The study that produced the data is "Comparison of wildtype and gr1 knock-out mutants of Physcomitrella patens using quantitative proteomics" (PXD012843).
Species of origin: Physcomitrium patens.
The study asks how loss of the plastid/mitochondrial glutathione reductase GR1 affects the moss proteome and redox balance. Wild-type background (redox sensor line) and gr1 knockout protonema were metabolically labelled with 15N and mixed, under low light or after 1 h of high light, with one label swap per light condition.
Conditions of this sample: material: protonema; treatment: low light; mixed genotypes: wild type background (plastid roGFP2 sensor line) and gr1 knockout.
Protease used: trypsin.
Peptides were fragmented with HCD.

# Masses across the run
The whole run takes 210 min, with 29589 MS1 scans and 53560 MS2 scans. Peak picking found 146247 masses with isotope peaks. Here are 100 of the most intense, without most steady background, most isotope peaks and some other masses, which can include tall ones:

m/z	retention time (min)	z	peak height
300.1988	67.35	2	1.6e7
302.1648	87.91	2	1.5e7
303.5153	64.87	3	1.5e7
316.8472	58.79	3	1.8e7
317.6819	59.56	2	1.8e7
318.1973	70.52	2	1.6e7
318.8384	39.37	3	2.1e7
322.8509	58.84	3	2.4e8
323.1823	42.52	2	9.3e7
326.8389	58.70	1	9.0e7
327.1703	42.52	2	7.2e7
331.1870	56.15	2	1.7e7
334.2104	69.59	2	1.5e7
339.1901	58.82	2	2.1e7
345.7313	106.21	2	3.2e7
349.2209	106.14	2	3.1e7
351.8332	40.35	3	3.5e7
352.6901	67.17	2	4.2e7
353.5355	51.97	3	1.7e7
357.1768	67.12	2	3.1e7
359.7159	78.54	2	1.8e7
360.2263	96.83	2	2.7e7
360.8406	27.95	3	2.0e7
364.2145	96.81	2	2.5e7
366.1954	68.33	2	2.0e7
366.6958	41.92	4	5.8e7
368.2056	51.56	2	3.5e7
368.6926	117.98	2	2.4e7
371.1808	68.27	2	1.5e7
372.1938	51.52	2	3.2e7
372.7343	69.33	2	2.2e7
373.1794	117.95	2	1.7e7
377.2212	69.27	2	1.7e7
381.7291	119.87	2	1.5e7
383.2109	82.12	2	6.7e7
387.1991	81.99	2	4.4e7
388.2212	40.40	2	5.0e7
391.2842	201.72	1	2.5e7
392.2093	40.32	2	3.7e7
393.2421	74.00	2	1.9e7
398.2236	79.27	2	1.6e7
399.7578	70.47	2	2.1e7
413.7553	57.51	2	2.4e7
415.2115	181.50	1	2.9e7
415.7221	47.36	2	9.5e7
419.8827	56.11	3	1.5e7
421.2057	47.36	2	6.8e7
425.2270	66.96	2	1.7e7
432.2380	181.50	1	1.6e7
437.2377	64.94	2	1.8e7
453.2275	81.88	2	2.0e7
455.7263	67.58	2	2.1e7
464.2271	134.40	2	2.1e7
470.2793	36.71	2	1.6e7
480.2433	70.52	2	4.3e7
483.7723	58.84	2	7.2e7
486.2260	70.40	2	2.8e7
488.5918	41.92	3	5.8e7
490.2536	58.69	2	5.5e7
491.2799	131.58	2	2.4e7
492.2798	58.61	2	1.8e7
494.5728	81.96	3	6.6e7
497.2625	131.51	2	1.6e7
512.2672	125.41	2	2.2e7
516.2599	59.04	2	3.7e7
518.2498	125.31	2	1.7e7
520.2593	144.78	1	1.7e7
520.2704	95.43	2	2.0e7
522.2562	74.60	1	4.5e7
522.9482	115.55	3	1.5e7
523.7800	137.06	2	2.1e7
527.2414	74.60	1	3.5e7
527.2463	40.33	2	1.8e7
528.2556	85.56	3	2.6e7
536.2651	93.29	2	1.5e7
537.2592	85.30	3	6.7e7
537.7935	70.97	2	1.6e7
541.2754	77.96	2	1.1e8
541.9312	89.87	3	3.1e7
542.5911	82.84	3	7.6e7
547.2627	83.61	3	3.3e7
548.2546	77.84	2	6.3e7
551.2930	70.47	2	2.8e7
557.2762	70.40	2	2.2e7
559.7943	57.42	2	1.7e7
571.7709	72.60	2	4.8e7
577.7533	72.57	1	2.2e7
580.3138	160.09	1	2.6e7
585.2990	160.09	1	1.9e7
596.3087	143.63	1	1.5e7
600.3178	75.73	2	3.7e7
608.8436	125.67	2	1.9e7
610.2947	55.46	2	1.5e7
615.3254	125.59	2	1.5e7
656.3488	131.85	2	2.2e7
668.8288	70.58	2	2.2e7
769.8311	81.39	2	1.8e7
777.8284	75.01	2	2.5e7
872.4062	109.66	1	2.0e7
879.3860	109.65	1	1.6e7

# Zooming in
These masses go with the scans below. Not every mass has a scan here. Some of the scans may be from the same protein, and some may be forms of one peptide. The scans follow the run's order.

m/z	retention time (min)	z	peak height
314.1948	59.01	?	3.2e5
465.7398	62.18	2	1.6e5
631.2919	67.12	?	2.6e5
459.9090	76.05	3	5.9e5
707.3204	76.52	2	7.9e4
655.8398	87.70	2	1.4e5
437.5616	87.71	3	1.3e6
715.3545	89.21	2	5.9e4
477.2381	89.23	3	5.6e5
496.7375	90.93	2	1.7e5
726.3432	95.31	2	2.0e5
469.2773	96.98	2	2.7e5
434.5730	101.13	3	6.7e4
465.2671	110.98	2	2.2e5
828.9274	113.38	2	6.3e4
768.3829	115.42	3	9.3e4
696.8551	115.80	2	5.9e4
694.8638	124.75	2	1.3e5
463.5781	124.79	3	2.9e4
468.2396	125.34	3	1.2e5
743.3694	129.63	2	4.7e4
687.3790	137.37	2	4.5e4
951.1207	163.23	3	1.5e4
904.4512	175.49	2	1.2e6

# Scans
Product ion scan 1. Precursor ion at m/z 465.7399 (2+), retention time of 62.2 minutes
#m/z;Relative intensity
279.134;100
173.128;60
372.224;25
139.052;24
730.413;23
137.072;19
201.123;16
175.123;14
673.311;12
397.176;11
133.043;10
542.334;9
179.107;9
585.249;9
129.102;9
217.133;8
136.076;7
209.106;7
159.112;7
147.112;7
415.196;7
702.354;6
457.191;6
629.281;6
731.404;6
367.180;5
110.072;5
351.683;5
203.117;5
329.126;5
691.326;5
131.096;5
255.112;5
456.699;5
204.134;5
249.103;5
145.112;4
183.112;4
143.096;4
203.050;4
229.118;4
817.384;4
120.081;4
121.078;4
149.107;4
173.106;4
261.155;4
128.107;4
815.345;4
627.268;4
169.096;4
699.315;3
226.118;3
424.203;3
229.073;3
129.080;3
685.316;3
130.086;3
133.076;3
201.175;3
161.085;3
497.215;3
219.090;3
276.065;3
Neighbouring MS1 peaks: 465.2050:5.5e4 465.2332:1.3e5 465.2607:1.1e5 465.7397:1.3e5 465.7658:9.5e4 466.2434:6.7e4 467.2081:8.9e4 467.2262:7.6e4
ID: LDC[Carbamidomethyl]PAINK
Confidence in the match: 90%
Annotation: y(1)-H2O (129.10), y(1)-NH3 (130.09), imm. C(cam) (133.04), y(1) (147.11), a(2) (201.12), b(2) (229.12), y(2) (261.16), y(6)++ (351.68), y(5) (542.33), y(6) (702.35), y(7) (817.38)

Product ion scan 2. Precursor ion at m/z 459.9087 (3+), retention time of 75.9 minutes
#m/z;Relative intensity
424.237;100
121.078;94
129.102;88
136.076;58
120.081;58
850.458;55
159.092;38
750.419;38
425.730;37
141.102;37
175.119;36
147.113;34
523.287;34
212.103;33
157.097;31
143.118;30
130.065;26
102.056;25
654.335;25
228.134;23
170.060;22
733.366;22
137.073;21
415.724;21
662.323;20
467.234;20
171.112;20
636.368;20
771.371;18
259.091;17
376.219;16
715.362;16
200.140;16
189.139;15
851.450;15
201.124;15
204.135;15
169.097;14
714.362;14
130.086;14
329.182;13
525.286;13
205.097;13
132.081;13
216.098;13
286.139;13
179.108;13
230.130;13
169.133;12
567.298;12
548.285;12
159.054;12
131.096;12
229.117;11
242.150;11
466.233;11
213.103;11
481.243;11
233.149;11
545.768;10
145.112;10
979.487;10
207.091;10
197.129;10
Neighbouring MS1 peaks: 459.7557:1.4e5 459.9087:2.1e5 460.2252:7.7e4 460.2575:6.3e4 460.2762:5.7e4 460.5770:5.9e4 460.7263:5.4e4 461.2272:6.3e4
ID: IGVEEPVENVHR
Confidence in the match: 99%
Annotation: imm. E (102.06), a(2) (143.12), b(2) (171.11), y(1) (175.12), y(7)++ (425.73), y(8)-H2O++ (481.24), y(4) (525.29), y(9)-H2O++ (545.77), y(5) (654.34), y(7) (850.46), y(8) (979.49)
Likely interfering peptide: APNIFTQK, 2+, precursor 459.76. Ions: y(1) (147.11), b(2) (169.10), y(3) (376.22), y(4) (523.29), y(5) (636.37), y(6) (750.42)

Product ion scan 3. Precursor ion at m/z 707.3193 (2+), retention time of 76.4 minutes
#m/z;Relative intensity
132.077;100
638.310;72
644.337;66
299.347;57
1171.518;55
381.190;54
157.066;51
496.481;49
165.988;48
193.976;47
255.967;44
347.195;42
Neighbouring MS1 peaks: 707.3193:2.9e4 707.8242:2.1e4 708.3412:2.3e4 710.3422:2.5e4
ID: NQSDSMIYQAEK
Confidence in the match: 65%
Annotation: y(3) (347.20), y(5) (638.31), y(10) (1171.52)

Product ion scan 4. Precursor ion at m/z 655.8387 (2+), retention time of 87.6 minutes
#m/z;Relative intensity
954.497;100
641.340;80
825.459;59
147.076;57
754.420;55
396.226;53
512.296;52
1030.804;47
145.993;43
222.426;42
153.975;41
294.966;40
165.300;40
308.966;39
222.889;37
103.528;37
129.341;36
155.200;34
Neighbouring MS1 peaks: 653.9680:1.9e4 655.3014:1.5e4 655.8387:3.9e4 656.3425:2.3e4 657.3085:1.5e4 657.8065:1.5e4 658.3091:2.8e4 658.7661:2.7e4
ID: AGVEEAIETVHR
Confidence in the match: 90%
Annotation: y(4) (512.30), y(5) (641.34), y(6) (754.42), y(7) (825.46), y(8) (954.50)

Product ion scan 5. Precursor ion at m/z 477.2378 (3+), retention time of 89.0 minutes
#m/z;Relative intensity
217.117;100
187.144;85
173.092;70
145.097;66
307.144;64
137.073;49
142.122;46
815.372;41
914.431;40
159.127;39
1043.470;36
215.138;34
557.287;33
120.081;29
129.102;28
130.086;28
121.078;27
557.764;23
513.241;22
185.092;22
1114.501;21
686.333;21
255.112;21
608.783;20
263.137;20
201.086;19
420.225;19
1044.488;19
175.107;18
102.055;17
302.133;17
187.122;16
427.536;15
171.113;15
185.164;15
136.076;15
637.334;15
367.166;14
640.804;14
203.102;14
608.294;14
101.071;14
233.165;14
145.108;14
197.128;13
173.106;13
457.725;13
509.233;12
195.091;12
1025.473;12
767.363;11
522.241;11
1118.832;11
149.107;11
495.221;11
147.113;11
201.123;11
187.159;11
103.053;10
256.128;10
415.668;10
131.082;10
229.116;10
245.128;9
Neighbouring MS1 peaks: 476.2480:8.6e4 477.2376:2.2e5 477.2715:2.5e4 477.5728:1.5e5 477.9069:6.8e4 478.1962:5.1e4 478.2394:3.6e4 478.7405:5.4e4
ID: ITTAEVEEHIC[Carbamidomethyl]K
Confidence in the match: 99%
Annotation: imm. E (102.06), y(1)-H2O (129.10), y(1)-NH3 (130.09), y(1) (147.11), a(2) (187.14), b(2)-H2O (197.13), b(2) (215.14), internal TAE (302.13), y(2) (307.14), y(3) (420.23), y(7)++ (457.73), internal VEEH (495.22), internal EEHI (509.23), y(8)-H2O++ (513.24), y(8)++ (522.24), y(4) (557.29), y(9)++ (557.76), y(10)++ (608.29), y(5) (686.33), y(6) (815.37), y(7) (914.43), y(8)-H2O (1025.47), y(8) (1043.47), y(9) (1114.50)

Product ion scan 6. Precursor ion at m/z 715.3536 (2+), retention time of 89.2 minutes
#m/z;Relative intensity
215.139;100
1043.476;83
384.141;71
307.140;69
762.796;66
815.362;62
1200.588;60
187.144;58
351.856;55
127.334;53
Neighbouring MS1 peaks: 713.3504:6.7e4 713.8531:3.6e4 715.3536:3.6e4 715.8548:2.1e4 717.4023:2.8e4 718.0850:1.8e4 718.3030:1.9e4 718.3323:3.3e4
The same neutral mass as scan 5, at another charge and at about the same time. The peaks in common include that scan's b(2), y(2), y(6) and y(8).
ID: ITTAEVEEHIC[Carbamidomethyl]K
Confidence in the match: 90%
Annotation: a(2) (187.14), b(2) (215.14), y(2) (307.14), y(6) (815.36), y(8) (1043.48)

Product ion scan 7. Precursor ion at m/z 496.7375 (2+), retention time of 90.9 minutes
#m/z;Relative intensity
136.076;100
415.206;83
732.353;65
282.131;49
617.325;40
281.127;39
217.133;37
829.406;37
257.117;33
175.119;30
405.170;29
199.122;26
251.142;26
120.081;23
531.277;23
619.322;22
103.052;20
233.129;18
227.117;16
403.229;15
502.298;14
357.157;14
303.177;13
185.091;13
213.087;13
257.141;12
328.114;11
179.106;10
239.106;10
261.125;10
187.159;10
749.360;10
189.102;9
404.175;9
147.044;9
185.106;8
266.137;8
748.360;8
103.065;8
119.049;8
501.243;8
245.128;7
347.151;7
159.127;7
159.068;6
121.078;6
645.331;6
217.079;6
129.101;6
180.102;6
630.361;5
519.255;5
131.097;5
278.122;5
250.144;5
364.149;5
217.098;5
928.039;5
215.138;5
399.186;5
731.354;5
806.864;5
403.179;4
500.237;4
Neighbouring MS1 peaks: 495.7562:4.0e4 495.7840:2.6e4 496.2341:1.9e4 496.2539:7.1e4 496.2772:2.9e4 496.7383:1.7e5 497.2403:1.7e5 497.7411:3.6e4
ID: YPDDVLDR
Confidence in the match: 99%
Annotation: imm. Y (136.08), y(1) (175.12), a(2) (233.13), b(2) (261.13), internal PDD (328.11), y(3) (403.23), y(7)++ (415.21), y(4) (502.30), y(5) (617.33), y(6) (732.35), y(7) (829.41)

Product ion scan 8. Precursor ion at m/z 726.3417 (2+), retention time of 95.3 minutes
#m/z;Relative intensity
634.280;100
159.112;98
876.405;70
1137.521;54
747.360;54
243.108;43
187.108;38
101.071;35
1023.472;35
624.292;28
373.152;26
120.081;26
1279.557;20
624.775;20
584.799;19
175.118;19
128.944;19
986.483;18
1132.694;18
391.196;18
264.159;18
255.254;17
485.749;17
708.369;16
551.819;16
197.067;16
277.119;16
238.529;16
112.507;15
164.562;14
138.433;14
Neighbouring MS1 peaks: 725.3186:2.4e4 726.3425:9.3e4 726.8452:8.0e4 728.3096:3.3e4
ID: SVQNFEIGGESER
Confidence in the match: 99%
Annotation: imm. Q (101.07), imm. F (120.08), a(2) (159.11), y(1) (175.12), b(2) (187.11), internal QN (243.11), internal FE (277.12), y(3) (391.20), y(11)-H2O++ (624.29), y(11)-NH3++ (624.78), y(6) (634.28), y(7) (747.36), y(8) (876.41), y(9) (1023.47), y(10) (1137.52)

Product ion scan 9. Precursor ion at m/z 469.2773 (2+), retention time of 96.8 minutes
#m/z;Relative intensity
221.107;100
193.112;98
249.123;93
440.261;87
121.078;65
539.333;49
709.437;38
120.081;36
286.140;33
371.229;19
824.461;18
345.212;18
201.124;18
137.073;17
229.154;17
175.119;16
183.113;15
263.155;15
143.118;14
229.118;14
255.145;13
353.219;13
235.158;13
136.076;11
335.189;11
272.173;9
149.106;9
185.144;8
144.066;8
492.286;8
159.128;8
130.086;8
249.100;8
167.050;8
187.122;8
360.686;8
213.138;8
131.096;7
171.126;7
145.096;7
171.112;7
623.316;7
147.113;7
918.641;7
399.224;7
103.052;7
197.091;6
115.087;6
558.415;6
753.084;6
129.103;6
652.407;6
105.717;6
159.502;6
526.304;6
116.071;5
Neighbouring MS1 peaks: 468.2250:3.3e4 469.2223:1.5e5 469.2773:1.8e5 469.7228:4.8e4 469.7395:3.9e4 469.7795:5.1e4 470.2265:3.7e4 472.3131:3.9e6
ID: LDGIVPAPR
Confidence in the match: 99%
Annotation: y(1) (175.12), a(2) (201.12), b(2) (229.12), y(2)-NH3 (255.15), y(2) (272.17), b(3) (286.14), a(4) (371.23), b(4) (399.22), y(4) (440.26), y(5) (539.33), y(6) (652.41), y(7) (709.44), y(8) (824.46)

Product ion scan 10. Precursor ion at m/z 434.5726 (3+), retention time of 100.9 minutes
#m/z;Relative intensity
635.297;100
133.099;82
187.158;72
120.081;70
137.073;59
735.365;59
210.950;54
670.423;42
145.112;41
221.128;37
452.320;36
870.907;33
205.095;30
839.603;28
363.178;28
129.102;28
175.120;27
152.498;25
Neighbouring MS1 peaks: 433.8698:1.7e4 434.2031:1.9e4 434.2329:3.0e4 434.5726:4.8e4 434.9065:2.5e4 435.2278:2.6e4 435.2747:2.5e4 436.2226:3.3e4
ID: none found

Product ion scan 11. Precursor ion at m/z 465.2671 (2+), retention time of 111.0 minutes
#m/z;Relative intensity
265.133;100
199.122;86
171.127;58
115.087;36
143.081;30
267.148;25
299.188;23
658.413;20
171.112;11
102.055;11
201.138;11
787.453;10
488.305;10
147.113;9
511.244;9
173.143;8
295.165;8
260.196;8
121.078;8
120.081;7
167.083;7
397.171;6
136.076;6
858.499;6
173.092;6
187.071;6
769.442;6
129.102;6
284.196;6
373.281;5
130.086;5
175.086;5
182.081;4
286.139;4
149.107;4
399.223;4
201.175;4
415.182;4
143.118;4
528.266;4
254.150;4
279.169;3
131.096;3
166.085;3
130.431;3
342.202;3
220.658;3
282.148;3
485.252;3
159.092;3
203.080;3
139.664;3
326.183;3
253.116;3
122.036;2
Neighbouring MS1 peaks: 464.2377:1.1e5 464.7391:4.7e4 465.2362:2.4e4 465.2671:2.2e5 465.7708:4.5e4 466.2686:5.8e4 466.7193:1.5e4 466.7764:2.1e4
ID: AAEGIDLLK
Confidence in the match: 99%
Annotation: imm. E (102.06), a(2) (115.09), y(1)-H2O (129.10), y(1)-NH3 (130.09), b(2) (143.08), y(1) (147.11), y(2) (260.20), internal GID (286.14), internal IDL (342.20), y(3) (373.28), internal GIDL (399.22), internal EGID (415.18), y(4) (488.31), y(6) (658.41), y(7)-H2O (769.44), y(7) (787.45), y(8) (858.50)

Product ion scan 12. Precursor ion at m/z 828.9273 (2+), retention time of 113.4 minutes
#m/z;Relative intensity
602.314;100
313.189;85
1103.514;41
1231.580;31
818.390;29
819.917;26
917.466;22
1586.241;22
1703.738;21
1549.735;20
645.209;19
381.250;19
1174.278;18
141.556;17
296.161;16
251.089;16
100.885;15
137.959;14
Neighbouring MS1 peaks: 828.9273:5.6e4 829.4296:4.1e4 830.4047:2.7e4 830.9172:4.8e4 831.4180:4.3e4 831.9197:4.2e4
ID: QALIQDAVTDPATGEK
Confidence in the match: 90%
Annotation: b(3)-NH3 (296.16), b(3) (313.19), y(6) (602.31), y(8) (818.39), p-H2O++ (819.92), y(9) (917.47), y(11) (1103.51), y(12) (1231.58)

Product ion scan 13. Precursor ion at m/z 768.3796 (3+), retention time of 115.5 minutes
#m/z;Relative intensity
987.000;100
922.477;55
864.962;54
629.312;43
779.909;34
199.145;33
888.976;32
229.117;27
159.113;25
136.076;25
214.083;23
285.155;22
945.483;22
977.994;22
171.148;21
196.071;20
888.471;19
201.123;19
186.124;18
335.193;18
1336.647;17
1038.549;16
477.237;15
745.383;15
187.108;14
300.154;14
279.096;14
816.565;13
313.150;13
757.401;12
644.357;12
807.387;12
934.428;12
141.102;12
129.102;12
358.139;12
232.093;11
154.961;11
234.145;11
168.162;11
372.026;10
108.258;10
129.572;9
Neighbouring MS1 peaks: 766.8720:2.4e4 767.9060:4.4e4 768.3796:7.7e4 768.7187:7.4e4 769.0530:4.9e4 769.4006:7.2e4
ID: GSSVEDGIERPLLQEQTETSK
Confidence in the match: 90%
Annotation: y(1)-H2O (129.10), b(3)-H2O (214.08), b(3) (232.09), y(2) (234.15), internal GIE (300.15), b(4)-H2O (313.15), y(3) (335.19), y(13)++ (779.91), y(15)++ (864.96), y(16)++ (922.48), y(17)-H2O++ (977.99), y(17)++ (987.00)

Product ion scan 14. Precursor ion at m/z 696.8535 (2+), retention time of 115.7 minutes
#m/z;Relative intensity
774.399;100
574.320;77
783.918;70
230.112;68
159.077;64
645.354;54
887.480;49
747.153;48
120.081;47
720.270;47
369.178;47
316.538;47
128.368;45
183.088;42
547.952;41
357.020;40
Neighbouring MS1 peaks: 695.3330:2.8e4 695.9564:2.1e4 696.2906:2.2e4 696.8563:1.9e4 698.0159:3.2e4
ID: TGAEFLEAPVSGSK
Confidence in the match: 90%
Annotation: imm. F (120.08), b(2) (159.08), b(3) (230.11), y(6) (574.32), y(7) (645.35), y(8) (774.40), y(9) (887.48)

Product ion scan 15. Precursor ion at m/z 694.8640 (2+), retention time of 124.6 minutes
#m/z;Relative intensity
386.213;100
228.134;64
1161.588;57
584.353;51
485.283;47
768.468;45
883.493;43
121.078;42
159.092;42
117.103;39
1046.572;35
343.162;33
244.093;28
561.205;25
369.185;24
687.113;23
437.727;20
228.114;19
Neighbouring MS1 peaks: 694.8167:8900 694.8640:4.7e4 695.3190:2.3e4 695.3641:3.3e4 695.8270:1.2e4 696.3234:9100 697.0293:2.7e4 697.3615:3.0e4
ID: VQDYDALVVPGGR
Confidence in the match: 99%
Annotation: b(2) (228.13), internal QD (244.09), b(3) (343.16), y(4)-NH3 (369.19), y(4) (386.21), y(5) (485.28), y(6) (584.35), y(8) (768.47), y(9) (883.49), y(10) (1046.57), y(11) (1161.59)

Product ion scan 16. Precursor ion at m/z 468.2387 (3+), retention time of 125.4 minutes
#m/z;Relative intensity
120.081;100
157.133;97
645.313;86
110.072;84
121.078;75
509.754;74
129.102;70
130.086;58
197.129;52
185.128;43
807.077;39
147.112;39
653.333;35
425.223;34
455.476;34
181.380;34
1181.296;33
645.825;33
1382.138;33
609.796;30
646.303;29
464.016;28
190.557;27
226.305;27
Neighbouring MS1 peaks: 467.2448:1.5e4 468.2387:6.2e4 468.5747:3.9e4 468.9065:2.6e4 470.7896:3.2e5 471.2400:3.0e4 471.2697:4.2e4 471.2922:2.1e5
ID: LAAEHLDVEFMK
Confidence in the match: 99%
Annotation: imm. H (110.07), imm. F (120.08), y(1)-H2O (129.10), y(1)-NH3 (130.09), y(1) (147.11), a(2) (157.13), b(2) (185.13), y(3) (425.22), y(8)++ (509.75), y(10)++ (609.80), y(11)++ (645.31), y(5) (653.33)

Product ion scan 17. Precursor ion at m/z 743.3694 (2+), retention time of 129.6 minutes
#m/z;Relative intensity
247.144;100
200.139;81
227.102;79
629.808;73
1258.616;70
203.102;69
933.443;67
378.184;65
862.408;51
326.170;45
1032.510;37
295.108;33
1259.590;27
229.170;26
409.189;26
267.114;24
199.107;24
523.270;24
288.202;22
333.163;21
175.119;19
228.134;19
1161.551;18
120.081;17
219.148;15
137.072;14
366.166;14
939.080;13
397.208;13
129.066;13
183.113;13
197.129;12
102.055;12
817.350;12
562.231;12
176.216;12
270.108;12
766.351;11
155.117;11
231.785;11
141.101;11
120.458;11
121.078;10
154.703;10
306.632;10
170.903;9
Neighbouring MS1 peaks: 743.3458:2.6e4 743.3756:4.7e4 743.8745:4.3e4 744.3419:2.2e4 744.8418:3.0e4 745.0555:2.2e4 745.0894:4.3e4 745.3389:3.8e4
ID: NLPEVAGC[Carbamidomethyl]EVELR
Confidence in the match: 99%
Annotation: imm. E (102.06), y(1) (175.12), a(2) (200.14), b(2) (228.13), y(2) (288.20), internal PEV (326.17), internal PEVA (397.21), y(11)++ (629.81), y(7) (862.41), y(8) (933.44), y(9) (1032.51), y(10) (1161.55), y(11) (1258.62)

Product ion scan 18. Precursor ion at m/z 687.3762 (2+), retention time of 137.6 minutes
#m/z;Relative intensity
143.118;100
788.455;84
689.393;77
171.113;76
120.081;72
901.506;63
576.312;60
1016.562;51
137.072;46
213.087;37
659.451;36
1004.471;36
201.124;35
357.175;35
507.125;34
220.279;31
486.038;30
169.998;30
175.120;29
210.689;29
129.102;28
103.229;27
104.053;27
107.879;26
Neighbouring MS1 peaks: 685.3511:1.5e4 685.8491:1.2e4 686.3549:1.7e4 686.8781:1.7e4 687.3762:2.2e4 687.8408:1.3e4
ID: DLQEVVLVGGSTR isolated at M+1
Confidence in the match: 85%
Annotation: y(1) (175.12), a(2) (201.12), b(3) (357.18), y(6) (576.31), y(7) (689.39), y(8) (788.46), y(10) (1016.56)

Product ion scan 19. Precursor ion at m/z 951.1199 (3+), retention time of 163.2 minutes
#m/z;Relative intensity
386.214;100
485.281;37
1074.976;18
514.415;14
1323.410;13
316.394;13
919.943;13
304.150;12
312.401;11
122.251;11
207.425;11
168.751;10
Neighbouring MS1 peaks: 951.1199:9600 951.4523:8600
ID: GHNFALTANFEDVDADSYDALVVPGGR isolated at M+1
Confidence in the match: 55%
Annotation: y(4) (386.21), y(5) (485.28)

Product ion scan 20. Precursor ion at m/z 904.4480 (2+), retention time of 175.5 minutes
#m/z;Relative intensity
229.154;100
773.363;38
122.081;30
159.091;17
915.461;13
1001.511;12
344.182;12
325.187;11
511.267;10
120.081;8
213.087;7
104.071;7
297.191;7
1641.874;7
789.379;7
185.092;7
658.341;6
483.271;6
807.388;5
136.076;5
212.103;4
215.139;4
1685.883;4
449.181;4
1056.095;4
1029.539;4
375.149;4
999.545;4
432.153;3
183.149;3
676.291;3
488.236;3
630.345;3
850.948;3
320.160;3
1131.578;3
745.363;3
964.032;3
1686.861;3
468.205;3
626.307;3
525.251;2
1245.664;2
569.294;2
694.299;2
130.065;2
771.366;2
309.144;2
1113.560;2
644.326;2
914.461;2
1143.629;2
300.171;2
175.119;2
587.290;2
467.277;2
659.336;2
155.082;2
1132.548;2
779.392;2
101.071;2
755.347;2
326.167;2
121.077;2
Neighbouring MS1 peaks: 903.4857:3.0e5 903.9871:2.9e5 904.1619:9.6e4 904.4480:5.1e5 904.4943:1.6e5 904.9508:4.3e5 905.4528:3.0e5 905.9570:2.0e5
ID: none found

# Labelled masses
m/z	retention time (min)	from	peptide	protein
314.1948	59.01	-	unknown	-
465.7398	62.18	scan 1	LDC[Carbamidomethyl]PAINK	Chloroplast Hsp70-2 (D2XNF4)
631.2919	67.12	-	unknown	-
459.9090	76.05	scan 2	IGVEEPVENVHR	a variant or close relative of Small ribosomal subunit protein uS10 domain-containing protein (A0A2K1JDZ4)
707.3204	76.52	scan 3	NQSDSMIYQAEK (uncertain)	Chloroplast Hsp70-2 (D2XNF4), if the peptide is right
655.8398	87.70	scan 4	AGVEEAIETVHR	Small ribosomal subunit protein uS10 domain-containing protein (A0A2K1JDZ4)
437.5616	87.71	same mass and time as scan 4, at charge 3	AGVEEAIETVHR	Small ribosomal subunit protein uS10 domain-containing protein (A0A2K1JDZ4)
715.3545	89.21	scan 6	ITTAEVEEHIC[Carbamidomethyl]K	Small ribosomal subunit protein uS15 N-terminal domain-containing protein (A9RKW1)
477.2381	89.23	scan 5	ITTAEVEEHIC[Carbamidomethyl]K	Small ribosomal subunit protein uS15 N-terminal domain-containing protein (A9RKW1)
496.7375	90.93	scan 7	YPDDVLDR	non-specific serine/threonine protein kinase (A0A2K1KP37)
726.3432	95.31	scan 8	SVQNFEIGGESER	fumarate hydratase (A9S5C6)
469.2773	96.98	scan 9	LDGIVPAPR	Chloroplast Hsp70-2 (D2XNF4)
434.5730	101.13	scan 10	unknown	-
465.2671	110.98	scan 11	AAEGIDLLK	Chloroplast Hsp70-2 (D2XNF4)
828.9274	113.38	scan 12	QALIQDAVTDPATGEK	V-type proton ATPase subunit a (A0A2K1ICJ6)
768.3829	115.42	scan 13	GSSVEDGIERPLLQEQTETSK	V-type proton ATPase subunit a (A0A2K1ICJ6)
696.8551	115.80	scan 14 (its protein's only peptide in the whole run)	TGAEFLEAPVSGSK	Uncharacterized protein (A0A7I4CH83) (rests on one peptide)
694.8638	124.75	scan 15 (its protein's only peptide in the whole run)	VQDYDALVVPGGR	DJ-1/PfpI domain-containing protein (A9T0G4) (rests on one peptide)
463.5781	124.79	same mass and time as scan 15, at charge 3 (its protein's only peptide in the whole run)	VQDYDALVVPGGR	DJ-1/PfpI domain-containing protein (A9T0G4) (rests on one peptide)
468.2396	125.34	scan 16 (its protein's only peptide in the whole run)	LAAEHLDVEFMK	Thioredoxin domain-containing protein (A0A2K1JKV6) (rests on one peptide)
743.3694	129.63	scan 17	NLPEVAGC[Carbamidomethyl]EVELR	ribose-5-phosphate isomerase (A9TF97)
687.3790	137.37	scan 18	DLQEVVLVGGSTR isolated at M+1	Chloroplast Hsp70-2 (D2XNF4)
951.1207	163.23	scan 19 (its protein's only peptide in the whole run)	GHNFALTANFEDVDADSYDALVVPGGR isolated at M+1 (uncertain)	DJ-1/PfpI domain-containing protein (A9T0G4), if the peptide is right (rests on one peptide)
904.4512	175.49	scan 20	unknown	-

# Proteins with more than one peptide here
- Scans 1, 9, 11 and 18: 4 peptides of Chloroplast Hsp70-2 (D2XNF4). These scans cover residues 174-181, 314-322, 401-413 and 527-535 of its 707 residues. Scan 3 may belong here too.
- Scans 2 and 4: 2 peptides of Small ribosomal subunit protein uS10 domain-containing protein (LOC112292201, A0A2K1JDZ4) or of its close relatives.
- Scans 12 and 13: 2 peptides of V-type proton ATPase subunit a (LOC112277881, A0A2K1ICJ6). These scans cover residues 157-177 and 212-227 of its 817 residues.